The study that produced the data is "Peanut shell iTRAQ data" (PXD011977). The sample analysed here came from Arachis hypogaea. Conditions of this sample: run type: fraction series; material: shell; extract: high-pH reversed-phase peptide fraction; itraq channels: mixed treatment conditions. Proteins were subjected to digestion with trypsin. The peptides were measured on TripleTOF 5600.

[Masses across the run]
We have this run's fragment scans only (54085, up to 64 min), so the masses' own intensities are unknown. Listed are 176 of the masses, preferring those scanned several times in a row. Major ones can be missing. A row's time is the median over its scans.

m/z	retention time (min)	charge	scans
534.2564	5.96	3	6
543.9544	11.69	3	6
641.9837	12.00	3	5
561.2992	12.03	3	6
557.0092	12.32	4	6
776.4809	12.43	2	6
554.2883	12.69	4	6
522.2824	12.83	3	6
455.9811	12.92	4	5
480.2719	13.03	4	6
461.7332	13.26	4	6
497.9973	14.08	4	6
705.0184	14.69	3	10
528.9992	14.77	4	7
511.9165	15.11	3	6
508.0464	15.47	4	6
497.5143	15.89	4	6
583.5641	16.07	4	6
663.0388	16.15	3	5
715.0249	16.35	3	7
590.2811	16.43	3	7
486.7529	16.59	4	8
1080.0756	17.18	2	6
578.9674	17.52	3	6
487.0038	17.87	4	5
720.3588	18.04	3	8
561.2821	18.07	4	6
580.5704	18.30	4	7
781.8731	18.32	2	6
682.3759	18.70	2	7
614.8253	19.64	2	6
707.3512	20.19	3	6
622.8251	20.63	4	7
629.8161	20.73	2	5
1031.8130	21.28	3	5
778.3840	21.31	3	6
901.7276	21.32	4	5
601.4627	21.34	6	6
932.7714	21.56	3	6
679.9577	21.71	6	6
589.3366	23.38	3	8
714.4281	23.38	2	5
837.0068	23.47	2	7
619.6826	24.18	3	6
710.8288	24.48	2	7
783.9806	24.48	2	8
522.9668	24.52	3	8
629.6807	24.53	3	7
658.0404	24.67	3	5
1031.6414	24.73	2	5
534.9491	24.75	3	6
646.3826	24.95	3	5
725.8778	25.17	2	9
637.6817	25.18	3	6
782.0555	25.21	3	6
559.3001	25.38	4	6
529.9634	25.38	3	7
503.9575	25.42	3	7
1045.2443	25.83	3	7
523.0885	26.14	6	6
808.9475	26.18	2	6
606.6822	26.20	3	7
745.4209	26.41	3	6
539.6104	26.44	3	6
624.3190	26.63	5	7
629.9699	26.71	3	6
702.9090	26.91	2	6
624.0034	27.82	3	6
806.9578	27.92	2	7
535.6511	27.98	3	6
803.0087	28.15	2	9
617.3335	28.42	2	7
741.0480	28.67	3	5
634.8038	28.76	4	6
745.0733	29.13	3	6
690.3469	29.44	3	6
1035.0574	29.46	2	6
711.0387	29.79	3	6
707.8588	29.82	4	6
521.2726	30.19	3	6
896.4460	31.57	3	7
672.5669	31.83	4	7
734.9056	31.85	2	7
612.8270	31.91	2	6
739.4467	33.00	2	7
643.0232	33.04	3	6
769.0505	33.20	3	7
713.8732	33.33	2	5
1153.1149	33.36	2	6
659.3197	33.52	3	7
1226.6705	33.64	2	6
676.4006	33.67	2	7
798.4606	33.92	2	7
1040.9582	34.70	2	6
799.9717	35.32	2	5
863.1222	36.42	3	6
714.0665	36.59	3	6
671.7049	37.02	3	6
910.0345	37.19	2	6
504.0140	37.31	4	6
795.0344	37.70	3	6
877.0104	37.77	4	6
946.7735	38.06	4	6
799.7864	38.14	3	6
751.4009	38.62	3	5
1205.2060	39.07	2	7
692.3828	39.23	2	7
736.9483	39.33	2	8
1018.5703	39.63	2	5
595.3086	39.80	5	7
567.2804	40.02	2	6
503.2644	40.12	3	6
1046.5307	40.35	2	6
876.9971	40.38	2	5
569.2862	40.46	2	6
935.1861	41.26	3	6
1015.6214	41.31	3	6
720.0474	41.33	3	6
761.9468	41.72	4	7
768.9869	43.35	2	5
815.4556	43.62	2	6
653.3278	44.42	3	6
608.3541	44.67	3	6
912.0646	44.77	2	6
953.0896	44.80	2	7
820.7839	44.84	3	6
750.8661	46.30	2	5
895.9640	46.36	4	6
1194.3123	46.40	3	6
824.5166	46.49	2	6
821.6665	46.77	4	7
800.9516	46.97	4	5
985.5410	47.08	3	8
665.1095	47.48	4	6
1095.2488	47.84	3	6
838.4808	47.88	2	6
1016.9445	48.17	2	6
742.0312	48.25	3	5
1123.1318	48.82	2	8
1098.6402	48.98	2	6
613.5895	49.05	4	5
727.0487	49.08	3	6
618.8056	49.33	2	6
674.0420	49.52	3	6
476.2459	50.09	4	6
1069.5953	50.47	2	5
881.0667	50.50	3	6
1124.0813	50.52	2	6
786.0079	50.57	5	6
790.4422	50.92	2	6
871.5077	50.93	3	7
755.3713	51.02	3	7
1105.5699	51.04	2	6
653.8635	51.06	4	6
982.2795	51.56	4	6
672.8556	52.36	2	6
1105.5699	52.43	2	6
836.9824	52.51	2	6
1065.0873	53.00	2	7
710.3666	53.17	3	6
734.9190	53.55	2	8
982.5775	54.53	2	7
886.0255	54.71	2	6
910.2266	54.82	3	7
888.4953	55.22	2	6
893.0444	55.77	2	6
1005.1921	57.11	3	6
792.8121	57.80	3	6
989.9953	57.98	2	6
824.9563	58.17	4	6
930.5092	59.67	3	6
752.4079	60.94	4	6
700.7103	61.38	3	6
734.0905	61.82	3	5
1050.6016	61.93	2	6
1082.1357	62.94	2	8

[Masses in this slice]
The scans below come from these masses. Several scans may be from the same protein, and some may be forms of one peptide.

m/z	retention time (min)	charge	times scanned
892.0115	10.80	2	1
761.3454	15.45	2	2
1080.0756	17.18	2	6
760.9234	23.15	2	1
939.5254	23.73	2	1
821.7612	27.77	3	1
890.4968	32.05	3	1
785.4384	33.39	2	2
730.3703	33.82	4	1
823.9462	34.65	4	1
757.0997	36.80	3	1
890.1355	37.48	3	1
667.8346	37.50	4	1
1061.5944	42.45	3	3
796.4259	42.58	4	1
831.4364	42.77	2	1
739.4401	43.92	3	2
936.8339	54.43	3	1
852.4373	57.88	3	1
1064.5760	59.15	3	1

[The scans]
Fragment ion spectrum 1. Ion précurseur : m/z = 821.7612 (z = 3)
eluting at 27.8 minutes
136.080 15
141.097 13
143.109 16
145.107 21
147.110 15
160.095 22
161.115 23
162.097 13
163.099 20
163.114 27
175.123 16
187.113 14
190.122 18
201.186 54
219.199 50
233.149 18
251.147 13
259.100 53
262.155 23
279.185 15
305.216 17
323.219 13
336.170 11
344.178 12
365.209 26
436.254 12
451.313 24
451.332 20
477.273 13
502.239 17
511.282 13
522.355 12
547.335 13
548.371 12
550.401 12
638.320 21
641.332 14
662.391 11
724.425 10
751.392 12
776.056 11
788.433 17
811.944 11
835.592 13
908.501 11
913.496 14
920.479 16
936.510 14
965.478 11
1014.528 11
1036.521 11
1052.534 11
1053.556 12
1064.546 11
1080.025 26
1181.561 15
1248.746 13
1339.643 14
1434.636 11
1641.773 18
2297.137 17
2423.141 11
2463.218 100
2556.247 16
Assignment: unidentified

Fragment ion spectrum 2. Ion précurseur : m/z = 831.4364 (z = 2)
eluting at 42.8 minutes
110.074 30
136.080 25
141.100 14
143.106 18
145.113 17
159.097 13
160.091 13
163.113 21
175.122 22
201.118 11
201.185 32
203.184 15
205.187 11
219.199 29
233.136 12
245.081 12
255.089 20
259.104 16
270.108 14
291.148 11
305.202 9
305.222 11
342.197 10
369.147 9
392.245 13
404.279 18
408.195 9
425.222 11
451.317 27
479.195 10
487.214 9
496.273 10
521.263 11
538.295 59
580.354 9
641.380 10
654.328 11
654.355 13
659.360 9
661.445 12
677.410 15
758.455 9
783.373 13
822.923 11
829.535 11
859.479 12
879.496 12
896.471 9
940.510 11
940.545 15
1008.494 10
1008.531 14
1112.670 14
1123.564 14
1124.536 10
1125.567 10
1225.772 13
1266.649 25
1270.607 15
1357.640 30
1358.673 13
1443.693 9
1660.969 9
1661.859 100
Assignment: [iTRAQ8plex]-SFDELLDLSYR
Match confidence: 0.99
From: pantothenate kinase (Ahy_A03g011101, A0A445DPK0)
Marked peaks:
175.122  y1
392.245  b1
408.195  y3-NH3
425.222  y3
521.263  y4-NH3
538.295  y4
654.328  b3
783.373  b4
822.923  prec-NH3(2+)
879.496  y7
896.471  b5
1008.531  y8
1123.564  y9
1270.607  y10
1661.859  prec

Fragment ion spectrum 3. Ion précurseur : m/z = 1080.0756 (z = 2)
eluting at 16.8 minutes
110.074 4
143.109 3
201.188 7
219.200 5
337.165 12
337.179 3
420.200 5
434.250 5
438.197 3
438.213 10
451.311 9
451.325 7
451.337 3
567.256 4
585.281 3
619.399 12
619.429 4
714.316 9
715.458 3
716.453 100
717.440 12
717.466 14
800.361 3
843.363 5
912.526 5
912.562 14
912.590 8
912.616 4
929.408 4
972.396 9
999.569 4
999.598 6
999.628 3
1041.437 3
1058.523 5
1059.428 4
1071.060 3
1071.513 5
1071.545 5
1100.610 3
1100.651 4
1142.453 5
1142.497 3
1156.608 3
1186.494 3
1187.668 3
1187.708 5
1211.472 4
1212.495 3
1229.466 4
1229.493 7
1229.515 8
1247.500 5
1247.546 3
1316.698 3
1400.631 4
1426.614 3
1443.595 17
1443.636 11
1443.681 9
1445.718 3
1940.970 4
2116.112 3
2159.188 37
Assignment: [iTRAQ8plex]-EFAGSFVNVSHTQK[iTRAQ8plex]
Match confidence: 0.60
From: Tyrosinase copper-binding domain-containing protein (Ahy_B03g063269, A0A444ZWU6), if the peptide is right
Marked peaks:
434.250  b1
451.325  y1
1100.610  y7-NH3
1156.608  b8

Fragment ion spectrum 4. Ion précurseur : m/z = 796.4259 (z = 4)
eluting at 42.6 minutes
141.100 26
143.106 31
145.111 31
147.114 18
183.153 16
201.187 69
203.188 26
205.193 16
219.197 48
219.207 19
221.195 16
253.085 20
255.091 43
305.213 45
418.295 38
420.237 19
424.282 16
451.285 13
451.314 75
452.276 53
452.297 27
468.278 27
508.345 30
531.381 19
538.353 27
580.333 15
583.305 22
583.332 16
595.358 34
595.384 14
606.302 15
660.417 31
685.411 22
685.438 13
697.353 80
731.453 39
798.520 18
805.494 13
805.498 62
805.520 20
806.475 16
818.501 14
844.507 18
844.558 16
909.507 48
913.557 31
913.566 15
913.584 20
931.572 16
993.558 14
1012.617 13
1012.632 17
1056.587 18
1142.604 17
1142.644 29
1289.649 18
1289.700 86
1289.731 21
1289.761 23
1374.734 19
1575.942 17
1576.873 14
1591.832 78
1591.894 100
Assignment: [iTRAQ8plex]-IIEALSVEGSSGQNIASSNTDPLSGK[iTRAQ8plex]
Match confidence: 0.90
From: RCC1-like domain-containing protein (Ahy_A08g040969, A0A445C178)
Marked peaks:
305.213  tag ion
418.295  b1
451.314  y1
508.345  y2
531.381  b2
660.417  b3
731.453  b4
805.498  y5
844.558  b5
913.566  b6-H2O
931.572  b6
1012.632  b7-H2O

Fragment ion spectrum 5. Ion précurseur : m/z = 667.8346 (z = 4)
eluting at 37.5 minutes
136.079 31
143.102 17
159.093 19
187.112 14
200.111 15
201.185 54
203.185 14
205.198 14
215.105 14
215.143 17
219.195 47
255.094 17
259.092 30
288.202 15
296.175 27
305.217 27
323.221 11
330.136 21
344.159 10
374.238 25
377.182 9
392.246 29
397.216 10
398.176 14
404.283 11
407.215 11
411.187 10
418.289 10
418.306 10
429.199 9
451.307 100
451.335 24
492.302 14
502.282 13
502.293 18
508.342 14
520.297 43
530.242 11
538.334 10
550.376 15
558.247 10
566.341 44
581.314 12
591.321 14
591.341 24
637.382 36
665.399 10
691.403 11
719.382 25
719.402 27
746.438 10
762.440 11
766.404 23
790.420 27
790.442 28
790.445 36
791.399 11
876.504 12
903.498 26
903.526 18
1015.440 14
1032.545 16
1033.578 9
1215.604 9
Assignment: [iTRAQ8plex]-SQAQALEEALDVDDLEADK[iTRAQ8plex]
Match confidence: 0.99
From: Eukaryotic translation initiation factor 3 subunit A (Ahy_B06g081995, A0A444YMJ1)
Marked peaks:
392.246  b1
429.199  int(EALD)
492.302  a2
502.293  b2-H2O
520.297  b2
566.341  y2
591.341  b3
637.382  y3
691.403  a4
719.402  b4
762.440  a5
790.442  b5
903.526  b6
1032.545  b7
1215.604  b9-NH3

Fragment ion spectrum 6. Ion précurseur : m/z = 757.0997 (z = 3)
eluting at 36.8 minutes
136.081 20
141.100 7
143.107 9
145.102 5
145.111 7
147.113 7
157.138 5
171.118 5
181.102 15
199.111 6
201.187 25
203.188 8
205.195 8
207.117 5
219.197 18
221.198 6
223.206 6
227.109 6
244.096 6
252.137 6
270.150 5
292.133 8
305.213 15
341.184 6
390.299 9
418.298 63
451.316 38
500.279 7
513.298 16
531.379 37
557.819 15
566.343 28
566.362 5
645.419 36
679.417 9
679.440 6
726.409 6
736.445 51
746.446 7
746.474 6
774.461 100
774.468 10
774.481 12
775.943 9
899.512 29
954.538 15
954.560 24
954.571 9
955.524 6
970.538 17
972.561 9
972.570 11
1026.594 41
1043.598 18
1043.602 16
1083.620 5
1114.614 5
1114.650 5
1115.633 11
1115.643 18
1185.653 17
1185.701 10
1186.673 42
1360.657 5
Assignment: not identified

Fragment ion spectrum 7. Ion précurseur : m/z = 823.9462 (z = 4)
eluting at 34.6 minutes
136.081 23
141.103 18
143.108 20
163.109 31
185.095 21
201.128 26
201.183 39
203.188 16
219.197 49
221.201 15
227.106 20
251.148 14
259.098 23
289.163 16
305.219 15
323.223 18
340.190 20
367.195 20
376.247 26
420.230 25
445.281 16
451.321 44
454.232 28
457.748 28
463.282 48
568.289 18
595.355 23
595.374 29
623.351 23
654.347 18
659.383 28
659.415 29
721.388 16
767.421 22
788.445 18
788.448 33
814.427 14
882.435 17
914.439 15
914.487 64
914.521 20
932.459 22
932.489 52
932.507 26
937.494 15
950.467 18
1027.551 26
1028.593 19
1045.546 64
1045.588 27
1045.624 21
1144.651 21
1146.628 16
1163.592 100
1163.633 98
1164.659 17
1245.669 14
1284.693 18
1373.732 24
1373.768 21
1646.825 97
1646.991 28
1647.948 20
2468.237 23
Assignment: [iTRAQ8plex]-ASPVEGSLVTGAPSSLSVSVPEIGGDGSK[iTRAQ8plex]
Match confidence: 0.90
From: Serine hydroxymethyltransferase (Ahy_B04g072808, A0A444ZP19)
Marked peaks:
340.190  int(PEI)
376.247  b1
451.321  y1
454.232  int(PEIGG)
463.282  b2
595.374  y3
659.415  b4
767.421  y5
788.445  b5
914.487  b7-H2O
932.507  b7
1045.588  b8
1144.651  b9
1163.633  y9
1245.669  y10-NH3
1284.693  b11-H2O
1373.768  b12

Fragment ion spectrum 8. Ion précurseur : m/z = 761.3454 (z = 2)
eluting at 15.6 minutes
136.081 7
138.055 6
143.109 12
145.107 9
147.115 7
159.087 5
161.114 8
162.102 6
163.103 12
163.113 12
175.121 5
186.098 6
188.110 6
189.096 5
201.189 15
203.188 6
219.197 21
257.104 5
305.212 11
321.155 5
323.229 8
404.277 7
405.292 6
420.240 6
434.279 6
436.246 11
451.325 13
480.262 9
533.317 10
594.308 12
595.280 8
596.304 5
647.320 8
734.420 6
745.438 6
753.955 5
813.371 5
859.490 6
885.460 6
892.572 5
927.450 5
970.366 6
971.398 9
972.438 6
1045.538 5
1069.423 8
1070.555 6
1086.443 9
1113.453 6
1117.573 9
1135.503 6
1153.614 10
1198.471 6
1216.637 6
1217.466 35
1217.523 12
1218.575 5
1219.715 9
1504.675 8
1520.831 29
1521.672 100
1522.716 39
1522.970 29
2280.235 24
Assignment: [iTRAQ8plex]-MN[Deamidated]FDDNAAYR
Match confidence: 0.30
Could also be: [iTRAQ8plex]-MNFDDN[Deamidated]AAYR (prob. 0.25)
From: Succinate--CoA ligase [ADP-forming] subunit beta, mitochondrial (Ahy_A02g009260, A0A445EGP6), if the peptide is right
Marked peaks (best match):
175.121  y1
305.212  tag ion
321.155  y2-NH3
436.246  b1
480.262  y4
594.308  y5
813.371  b4
1069.423  y9-NH3
1086.443  y9

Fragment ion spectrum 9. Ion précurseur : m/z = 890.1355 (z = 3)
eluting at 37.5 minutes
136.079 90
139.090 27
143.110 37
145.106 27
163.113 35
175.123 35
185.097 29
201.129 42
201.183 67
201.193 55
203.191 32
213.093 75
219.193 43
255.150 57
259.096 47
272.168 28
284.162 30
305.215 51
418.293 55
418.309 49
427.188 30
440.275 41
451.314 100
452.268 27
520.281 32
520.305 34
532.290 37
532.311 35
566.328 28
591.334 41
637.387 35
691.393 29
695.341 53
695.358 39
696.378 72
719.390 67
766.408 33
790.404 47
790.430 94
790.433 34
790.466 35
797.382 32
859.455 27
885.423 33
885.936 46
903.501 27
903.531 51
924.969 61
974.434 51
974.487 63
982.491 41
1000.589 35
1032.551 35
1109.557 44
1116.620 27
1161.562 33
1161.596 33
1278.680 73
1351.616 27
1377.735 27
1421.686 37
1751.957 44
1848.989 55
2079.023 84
Same neutral mass as scan 5, at another charge and at about the same time. Shared peaks include that scan's b2, b3, b4, b5, b6, b7 and y3.
Assignment: [iTRAQ8plex]-SQAQALEEALDVDDLEADK[iTRAQ8plex]
Match confidence: 0.99
From: Eukaryotic translation initiation factor 3 subunit A (Ahy_B06g081995, A0A444YMJ1)
Marked peaks:
451.314  y1
520.305  b2
591.334  b3
637.387  y3
719.390  b4
766.408  y4
790.433  b5
903.531  b6
1032.551  b7
1109.557  y7
1161.596  b8

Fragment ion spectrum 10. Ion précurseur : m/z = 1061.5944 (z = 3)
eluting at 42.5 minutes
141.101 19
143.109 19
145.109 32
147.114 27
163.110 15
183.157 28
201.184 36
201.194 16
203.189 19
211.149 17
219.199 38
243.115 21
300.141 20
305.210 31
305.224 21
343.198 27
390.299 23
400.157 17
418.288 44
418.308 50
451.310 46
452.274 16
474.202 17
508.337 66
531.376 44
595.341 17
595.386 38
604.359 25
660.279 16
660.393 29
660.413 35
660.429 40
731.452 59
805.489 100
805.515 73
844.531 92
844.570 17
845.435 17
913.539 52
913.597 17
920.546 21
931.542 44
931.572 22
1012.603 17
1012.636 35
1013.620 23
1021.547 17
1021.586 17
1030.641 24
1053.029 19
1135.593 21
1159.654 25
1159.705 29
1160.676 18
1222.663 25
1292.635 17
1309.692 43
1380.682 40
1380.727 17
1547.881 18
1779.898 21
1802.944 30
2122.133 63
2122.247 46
The same neutral mass as scan 4, at another charge and at about the same time. Shared peaks include that scan's b2, b3, b4, b6, y1, y2 and y5.
Assignment: [iTRAQ8plex]-IIEALSVEGSSGQNIASSNTDPLSGK[iTRAQ8plex]
Match confidence: 0.99
From: RCC1-like domain-containing protein (Ahy_A08g040969, A0A445C178)
Marked peaks:
305.210  tag ion
390.299  a1
451.310  y1
508.337  y2
531.376  b2
660.429  b3
731.452  b4
805.515  y5
844.531  b5
920.546  y6
931.572  b6
1012.636  b7-H2O
1021.586  y7
1030.641  b7
1159.705  b8
1222.663  y9
1309.692  y10
1380.727  y11
1802.944  b15

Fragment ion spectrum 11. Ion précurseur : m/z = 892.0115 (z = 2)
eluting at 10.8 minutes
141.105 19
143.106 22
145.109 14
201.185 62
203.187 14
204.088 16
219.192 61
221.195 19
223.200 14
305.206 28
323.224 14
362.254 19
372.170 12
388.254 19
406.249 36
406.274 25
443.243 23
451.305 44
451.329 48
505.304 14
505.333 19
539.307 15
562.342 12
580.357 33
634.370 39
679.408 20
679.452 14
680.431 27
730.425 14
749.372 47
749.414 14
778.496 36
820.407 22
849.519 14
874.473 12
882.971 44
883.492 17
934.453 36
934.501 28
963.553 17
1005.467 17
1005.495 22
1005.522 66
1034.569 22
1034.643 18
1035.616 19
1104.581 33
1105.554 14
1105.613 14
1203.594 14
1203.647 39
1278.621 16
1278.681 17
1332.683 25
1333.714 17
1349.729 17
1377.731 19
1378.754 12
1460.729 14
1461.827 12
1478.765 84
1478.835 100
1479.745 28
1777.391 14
Assignment: [iTRAQ8plex]-TVEDANAVVEK[iTRAQ8plex]
Match confidence: 0.99
From: Small ribosomal subunit protein cS22 (Ahy_A08g040312, A0A445BZI1)
Marked peaks:
505.333  b2
562.342  y2-H2O
580.357  y2
634.370  b3
778.496  y4
849.519  y5
883.492  prec-NH3(2+)
1005.522  b7
1104.581  b8
1203.647  b9
1278.681  y9
1332.683  b10
1377.731  y10

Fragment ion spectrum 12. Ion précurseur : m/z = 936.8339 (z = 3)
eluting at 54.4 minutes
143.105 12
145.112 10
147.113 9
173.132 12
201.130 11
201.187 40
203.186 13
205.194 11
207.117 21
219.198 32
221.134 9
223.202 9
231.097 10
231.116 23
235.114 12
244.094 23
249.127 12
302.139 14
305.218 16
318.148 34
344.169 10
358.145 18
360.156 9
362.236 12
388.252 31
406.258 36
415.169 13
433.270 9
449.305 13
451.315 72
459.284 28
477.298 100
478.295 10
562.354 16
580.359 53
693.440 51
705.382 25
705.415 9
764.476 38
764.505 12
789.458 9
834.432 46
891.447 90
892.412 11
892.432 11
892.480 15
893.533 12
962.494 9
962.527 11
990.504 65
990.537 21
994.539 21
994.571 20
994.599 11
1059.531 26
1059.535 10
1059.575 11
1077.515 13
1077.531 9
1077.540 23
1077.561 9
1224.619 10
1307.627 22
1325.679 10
Assignment: [iTRAQ8plex]-TAPMEGVSFTVDQFTEALEK[iTRAQ8plex]
Match confidence: 0.99
From: Small ribosomal subunit protein bS1c (Ahy_B04g070038, A0A444ZEA1)
Marked peaks:
231.097  int(TE)
244.094  int(DQ)
358.145  int(PME)
406.258  b1
449.305  a2
451.315  y1
459.284  b2-H2O
477.298  b2
562.354  y2-H2O
580.359  y2
693.440  y3
705.382  b4
764.476  y4
834.432  b5
891.447  b6
893.533  y5
962.527  a7
990.537  b7
994.571  y6
1059.535  b8-H2O
1077.561  b8
1224.619  b9
1325.679  b10

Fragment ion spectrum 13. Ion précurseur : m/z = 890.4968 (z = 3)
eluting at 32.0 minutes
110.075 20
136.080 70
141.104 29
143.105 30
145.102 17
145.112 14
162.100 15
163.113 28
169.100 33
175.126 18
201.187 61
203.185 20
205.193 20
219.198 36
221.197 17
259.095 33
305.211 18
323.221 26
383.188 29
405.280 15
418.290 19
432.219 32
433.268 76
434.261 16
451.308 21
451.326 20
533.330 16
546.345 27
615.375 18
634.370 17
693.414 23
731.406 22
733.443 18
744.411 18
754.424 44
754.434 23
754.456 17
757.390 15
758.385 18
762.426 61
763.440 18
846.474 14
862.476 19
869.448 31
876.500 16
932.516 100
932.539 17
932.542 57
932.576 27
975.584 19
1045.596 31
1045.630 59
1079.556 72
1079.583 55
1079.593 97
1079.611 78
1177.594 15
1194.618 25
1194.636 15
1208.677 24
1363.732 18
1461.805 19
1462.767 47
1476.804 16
Assignment: [iTRAQ8plex]-TDITAN[Deamidated]TGILTAEEGAASPVK[iTRAQ8plex] via the M+1 peak
Match confidence: 0.20
Could also be: [iTRAQ8plex]-VMVEYAPSQRVPRQWSK[iTRAQ8plex] (prob. 0.10)
From: (+)-neomenthol dehydrogenase (Ahy_A02g009446, A0A445EH43), if the peptide is right
Marked peaks (best match):
305.211  tag ion
451.326  y1
634.370  b3
1045.596  y8-NH3
1079.556  b8
1363.732  y11
1476.804  y12

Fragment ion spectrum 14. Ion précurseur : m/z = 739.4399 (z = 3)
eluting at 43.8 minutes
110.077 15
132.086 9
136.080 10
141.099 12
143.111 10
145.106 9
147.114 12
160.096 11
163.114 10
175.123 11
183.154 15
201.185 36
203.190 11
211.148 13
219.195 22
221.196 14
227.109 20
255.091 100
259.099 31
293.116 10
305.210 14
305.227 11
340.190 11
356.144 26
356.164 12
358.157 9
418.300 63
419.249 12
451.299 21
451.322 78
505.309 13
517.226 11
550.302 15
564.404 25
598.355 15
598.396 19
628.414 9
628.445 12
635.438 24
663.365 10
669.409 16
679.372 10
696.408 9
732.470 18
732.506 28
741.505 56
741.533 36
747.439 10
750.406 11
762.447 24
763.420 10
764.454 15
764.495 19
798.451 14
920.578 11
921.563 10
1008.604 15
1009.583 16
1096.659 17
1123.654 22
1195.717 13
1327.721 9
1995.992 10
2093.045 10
Assignment: [iTRAQ8plex]-LPLLPEEVTGVEALK[iTRAQ8plex]
Match confidence: 0.99
From: ArsA/GET3 Anion-transporting ATPase-like domain-containing protein (Ahy_A02g006124, A0A445E8S0)
Marked peaks:
340.190  int(LPE)
418.300  b1
451.322  y1
564.404  y2
628.445  b3
635.438  y3
679.372  int(PLLPEE)
741.505  b4
764.495  y4
920.578  y6
1096.659  b7
1195.717  b8

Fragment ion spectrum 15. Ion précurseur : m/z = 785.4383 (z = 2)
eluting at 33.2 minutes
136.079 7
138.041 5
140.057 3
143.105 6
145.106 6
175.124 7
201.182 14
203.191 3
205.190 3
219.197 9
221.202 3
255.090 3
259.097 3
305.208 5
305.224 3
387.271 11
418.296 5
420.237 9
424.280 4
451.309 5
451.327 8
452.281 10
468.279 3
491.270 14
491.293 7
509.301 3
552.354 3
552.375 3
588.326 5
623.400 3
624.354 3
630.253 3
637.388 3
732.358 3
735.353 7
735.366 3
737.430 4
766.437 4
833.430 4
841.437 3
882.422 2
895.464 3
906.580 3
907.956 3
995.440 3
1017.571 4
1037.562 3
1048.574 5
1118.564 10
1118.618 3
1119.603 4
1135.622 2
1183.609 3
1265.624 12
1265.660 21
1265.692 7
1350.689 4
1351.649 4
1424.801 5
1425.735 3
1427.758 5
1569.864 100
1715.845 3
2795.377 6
Assignment: [iTRAQ8plex]-FTALTTEDVLR
Match confidence: 0.90
From: 3'(2'),5'-bisphosphate nucleotidase (Ahy_B03g062042, A0A444ZSZ3)
Marked peaks:
387.271  y3
424.280  a1
452.281  b1
624.354  b3
833.430  y7
1017.571  y9
1118.618  y10
1183.609  b8

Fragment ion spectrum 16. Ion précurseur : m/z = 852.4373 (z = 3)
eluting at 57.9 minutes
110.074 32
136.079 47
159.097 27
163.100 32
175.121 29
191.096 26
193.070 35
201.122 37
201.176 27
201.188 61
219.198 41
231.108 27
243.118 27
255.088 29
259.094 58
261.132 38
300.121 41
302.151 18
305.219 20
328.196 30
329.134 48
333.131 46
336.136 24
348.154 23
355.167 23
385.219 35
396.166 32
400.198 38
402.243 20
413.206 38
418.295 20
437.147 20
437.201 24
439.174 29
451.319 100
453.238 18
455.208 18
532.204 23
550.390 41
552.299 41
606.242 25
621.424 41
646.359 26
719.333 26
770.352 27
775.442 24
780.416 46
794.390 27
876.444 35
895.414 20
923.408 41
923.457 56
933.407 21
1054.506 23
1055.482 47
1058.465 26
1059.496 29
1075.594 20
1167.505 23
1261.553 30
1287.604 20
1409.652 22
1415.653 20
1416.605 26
Assignment: [iTRAQ8plex]-MTQEEMLLEAAQTEIMNLR
Match confidence: 0.90
From: Vps72/YL1 C-terminal domain-containing protein (Ahy_B03g061981, A0A444ZSY7)
Marked peaks:
175.121  y1
385.219  y3-NH3
402.243  y3
646.359  y5
794.390  b4
876.444  y7
923.457  b5
1409.652  b9

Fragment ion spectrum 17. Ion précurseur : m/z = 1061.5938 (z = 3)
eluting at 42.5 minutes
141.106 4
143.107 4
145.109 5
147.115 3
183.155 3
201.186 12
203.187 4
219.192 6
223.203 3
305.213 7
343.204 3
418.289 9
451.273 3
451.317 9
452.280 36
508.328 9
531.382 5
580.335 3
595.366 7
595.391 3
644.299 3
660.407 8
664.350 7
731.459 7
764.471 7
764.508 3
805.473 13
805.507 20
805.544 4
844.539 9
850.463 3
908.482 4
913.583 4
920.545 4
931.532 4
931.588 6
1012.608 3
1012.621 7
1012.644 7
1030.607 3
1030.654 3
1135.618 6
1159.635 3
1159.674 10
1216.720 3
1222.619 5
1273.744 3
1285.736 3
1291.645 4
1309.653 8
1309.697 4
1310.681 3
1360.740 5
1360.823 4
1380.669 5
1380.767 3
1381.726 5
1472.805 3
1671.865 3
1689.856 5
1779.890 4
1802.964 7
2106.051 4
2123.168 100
The same precursor as scan 10 and at about the same time. The peaks in common include scan 10's b5, b6, b7, b15, y1, y5, y6 and y10.
Assignment: [iTRAQ8plex]-IIEALSVEGSSGQNIASSNTDPLSGK[iTRAQ8plex]
Match confidence: 0.99
From: RCC1-like domain-containing protein (Ahy_A08g040969, A0A445C178)
Marked peaks:
305.213  tag ion
418.289  b1
451.317  y1
531.382  b2
595.366  y3
731.459  b4
805.507  y5
844.539  b5
913.583  b6-H2O
920.545  y6
931.588  b6
1012.644  b7-H2O
1030.654  b7
1135.618  y8
1159.674  b8
1216.720  b9
1285.736  b10-H2O
1309.697  y10
1671.865  b14-H2O
1802.964  b15

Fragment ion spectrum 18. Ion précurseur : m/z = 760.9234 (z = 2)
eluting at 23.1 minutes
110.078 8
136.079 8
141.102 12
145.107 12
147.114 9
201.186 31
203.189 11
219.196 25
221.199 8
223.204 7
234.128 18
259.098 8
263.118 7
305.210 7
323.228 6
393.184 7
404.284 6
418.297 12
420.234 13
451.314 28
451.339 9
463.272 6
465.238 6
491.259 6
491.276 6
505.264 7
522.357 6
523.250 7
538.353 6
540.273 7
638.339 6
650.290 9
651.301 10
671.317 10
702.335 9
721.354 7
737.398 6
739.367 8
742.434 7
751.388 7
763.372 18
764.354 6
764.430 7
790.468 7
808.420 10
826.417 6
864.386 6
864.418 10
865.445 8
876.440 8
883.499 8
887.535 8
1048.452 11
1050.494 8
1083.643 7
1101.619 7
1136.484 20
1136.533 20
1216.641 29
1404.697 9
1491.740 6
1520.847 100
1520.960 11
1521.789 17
Assignment: [iTRAQ8plex]-DAFTSLMK[iTRAQ8plex]
Match confidence: 0.90
From: Isopenicillin N synthase-like Fe(2+) 2OG dioxygenase domain-containing protein (Ahy_A08g040688, A0A445BZZ1)
Marked peaks:
305.210  tag ion
420.234  b1
451.314  y1
463.272  a2
491.276  b2
638.339  b3
826.417  b5
1101.619  y7
1520.847  prec

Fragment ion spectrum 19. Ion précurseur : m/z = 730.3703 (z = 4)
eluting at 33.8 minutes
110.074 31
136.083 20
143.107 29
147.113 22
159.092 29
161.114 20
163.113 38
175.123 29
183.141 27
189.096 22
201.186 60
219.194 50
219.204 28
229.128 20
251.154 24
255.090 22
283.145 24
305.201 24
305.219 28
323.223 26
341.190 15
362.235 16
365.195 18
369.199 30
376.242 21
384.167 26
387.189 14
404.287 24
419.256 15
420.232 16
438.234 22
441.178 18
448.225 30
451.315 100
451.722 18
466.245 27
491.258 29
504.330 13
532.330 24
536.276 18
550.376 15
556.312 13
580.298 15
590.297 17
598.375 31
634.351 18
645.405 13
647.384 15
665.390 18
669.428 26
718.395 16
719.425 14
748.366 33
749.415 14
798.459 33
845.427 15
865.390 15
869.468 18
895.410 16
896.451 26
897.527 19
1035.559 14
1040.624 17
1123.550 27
Assignment: LHGGTPANFLDVGGNASEGQVVEAFK[iTRAQ8plex]
Match confidence: 0.90
From: Succinate--CoA ligase [ADP-forming] subunit beta, mitochondrial (Ahy_A02g009260, A0A445EGP6)
Marked peaks:
110.074  imm(H)
251.154  b2
365.195  b4
448.225  b9(2+)
451.315  y1
466.245  b5
598.375  y2
669.428  y3
748.366  b8
798.459  y4
897.527  y5
1123.550  b11

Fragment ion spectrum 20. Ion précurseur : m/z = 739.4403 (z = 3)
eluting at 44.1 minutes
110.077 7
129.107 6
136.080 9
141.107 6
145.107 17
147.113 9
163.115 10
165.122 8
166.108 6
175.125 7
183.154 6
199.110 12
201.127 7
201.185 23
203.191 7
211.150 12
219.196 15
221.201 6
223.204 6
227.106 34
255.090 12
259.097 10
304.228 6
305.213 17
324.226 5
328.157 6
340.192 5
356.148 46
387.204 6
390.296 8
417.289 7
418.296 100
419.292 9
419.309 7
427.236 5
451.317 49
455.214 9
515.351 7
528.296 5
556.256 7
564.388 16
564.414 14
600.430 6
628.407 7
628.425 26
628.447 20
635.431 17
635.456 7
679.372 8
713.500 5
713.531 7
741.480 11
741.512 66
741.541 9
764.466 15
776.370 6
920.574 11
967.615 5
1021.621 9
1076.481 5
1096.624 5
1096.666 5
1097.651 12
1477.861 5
Same precursor as scan 14 and at about the same time. Recurring here: scan 14's b1, b4, b7, y1, y2, y3 and y6.
Assignment: [iTRAQ8plex]-LPLLPEEVTGVEALK[iTRAQ8plex]
Match confidence: 0.99
From: ArsA/GET3 Anion-transporting ATPase-like domain-containing protein (Ahy_A02g006124, A0A445E8S0)
Marked peaks:
305.213  tag ion
324.226  int(PLL)
356.148  int(PEE)
390.296  a1
418.296  b1
451.317  y1
455.214  int(PEEV)
515.351  b2
564.414  y2
600.430  a3
628.425  b3
635.431  y3
741.512  b4
920.574  y6
967.615  b6
1021.621  y7
1096.666  b7

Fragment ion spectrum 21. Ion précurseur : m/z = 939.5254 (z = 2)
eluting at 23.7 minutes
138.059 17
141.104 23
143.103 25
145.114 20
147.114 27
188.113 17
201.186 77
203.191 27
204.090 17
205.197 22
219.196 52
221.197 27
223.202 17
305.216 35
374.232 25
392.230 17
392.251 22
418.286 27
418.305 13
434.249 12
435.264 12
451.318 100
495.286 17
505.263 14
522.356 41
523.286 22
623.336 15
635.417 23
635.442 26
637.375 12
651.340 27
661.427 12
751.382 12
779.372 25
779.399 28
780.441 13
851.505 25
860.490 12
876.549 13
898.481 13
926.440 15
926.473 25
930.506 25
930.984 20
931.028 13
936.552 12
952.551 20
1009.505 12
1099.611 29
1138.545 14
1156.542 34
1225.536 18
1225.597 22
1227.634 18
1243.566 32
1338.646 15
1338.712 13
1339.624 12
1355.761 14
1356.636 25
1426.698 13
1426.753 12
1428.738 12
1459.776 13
Assignment: [iTRAQ8plex]-SMQQFTESLAK[iTRAQ8plex]
Match confidence: 0.99
From: C2 domain-containing protein (Ahy_A01g004639, A0A445EWQ0)
Marked peaks:
392.251  b1
451.318  y1
495.286  a2
522.356  y2
523.286  b2
635.442  y3
651.340  b3
779.399  b4
851.505  y5
898.481  a5
926.473  b5
930.506  prec-H2O(2+)
930.984  prec-NH3(2+)
952.551  y6
1009.505  b6-H2O
1099.611  y7
1138.545  b7-H2O
1156.542  b7
1225.597  b8-H2O
1338.646  b9-H2O
1338.712  y9-NH3
1339.624  b9-NH3
1355.761  y9

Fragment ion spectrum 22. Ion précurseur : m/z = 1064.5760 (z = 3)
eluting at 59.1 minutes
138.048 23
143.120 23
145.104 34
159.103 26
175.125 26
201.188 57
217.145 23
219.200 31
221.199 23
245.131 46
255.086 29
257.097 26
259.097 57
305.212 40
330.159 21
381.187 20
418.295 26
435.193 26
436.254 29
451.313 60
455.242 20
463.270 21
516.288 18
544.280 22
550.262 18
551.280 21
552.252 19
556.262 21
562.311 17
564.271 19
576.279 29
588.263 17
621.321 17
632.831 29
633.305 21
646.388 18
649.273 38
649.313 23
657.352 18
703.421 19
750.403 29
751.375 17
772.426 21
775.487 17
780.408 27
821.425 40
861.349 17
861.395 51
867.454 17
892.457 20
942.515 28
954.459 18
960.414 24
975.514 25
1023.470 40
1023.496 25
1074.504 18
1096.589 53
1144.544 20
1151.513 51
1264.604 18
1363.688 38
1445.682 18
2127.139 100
Assignment: [iTRAQ8plex]-SAGTEASDQLVLVPFVEAIVPDVDMER
Match confidence: 0.60
Could also be: [iTRAQ8plex]-LM[Oxidation]ESMQSVEEQVQALRK[iTRAQ8plex]EK[iTRAQ8plex] (prob. 0.10)
From: RimM N-terminal domain-containing protein (Ahy_B03g061653, A0A444ZRE1), if the peptide is right
Marked peaks (best match):
305.212  tag ion
564.271  y10-NH3(2+)
750.403  b5
751.375  y13-H2O(2+)
821.425  b6
1023.496  b8
1363.688  b11

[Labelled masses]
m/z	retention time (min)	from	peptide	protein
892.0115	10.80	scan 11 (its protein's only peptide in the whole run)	[iTRAQ8plex]-TVEDANAVVEK[iTRAQ8plex]	Small ribosomal subunit protein cS22 (A0A445BZI1) (rests on one peptide)
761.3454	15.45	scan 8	[iTRAQ8plex]-MN[Deamidated]FDDNAAYR (only a guess)	Succinate--CoA ligase [ADP-forming] subunit beta, mitochondrial (A0A445EGP6), if the peptide is right
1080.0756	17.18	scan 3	[iTRAQ8plex]-EFAGSFVNVSHTQK[iTRAQ8plex] (uncertain)	Tyrosinase copper-binding domain-containing protein (A0A444ZWU6), if the peptide is right
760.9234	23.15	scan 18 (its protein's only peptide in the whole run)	[iTRAQ8plex]-DAFTSLMK[iTRAQ8plex]	Isopenicillin N synthase-like Fe(2+) 2OG dioxygenase domain-containing protein (A0A445BZZ1) (rests on one peptide)
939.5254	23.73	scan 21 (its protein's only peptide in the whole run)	[iTRAQ8plex]-SMQQFTESLAK[iTRAQ8plex]	C2 domain-containing protein (A0A445EWQ0) (rests on one peptide)
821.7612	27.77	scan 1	no label	-
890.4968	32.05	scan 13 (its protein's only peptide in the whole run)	[iTRAQ8plex]-TDITAN[Deamidated]TGILTAEEGAASPVK[iTRAQ8plex] via the M+1 peak (only a guess)	(+)-neomenthol dehydrogenase (A0A445EH43), if the peptide is right (rests on one peptide)
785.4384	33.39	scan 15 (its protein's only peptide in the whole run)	[iTRAQ8plex]-FTALTTEDVLR	3'(2'),5'-bisphosphate nucleotidase (A0A444ZSZ3) (rests on one peptide)
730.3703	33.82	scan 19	LHGGTPANFLDVGGNASEGQVVEAFK[iTRAQ8plex]	Succinate--CoA ligase [ADP-forming] subunit beta, mitochondrial (A0A445EGP6)
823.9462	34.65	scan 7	[iTRAQ8plex]-ASPVEGSLVTGAPSSLSVSVPEIGGDGSK[iTRAQ8plex]	Serine hydroxymethyltransferase (A0A444ZP19)
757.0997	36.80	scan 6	no label	-
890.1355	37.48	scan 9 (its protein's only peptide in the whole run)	[iTRAQ8plex]-SQAQALEEALDVDDLEADK[iTRAQ8plex]	Eukaryotic translation initiation factor 3 subunit A (A0A444YMJ1) (rests on one peptide)
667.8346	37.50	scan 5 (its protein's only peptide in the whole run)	[iTRAQ8plex]-SQAQALEEALDVDDLEADK[iTRAQ8plex]	Eukaryotic translation initiation factor 3 subunit A (A0A444YMJ1) (rests on one peptide)
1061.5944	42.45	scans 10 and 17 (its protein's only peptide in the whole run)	[iTRAQ8plex]-IIEALSVEGSSGQNIASSNTDPLSGK[iTRAQ8plex]	RCC1-like domain-containing protein (A0A445C178) (rests on one peptide)
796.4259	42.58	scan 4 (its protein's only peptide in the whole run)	[iTRAQ8plex]-IIEALSVEGSSGQNIASSNTDPLSGK[iTRAQ8plex]	RCC1-like domain-containing protein (A0A445C178) (rests on one peptide)
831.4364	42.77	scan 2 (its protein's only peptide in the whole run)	[iTRAQ8plex]-SFDELLDLSYR	pantothenate kinase (A0A445DPK0) (rests on one peptide)
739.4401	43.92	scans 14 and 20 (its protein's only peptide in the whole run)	[iTRAQ8plex]-LPLLPEEVTGVEALK[iTRAQ8plex]	ArsA/GET3 Anion-transporting ATPase-like domain-containing protein (A0A445E8S0) (rests on one peptide)
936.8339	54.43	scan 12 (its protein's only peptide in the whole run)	[iTRAQ8plex]-TAPMEGVSFTVDQFTEALEK[iTRAQ8plex]	Small ribosomal subunit protein bS1c (A0A444ZEA1) (rests on one peptide)
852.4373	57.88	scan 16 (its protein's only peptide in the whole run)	[iTRAQ8plex]-MTQEEMLLEAAQTEIMNLR	Vps72/YL1 C-terminal domain-containing protein (A0A444ZSY7) (rests on one peptide)
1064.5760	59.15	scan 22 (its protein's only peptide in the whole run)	[iTRAQ8plex]-SAGTEASDQLVLVPFVEAIVPDVDMER (uncertain)	RimM N-terminal domain-containing protein (A0A444ZRE1), if the peptide is right (rests on one peptide)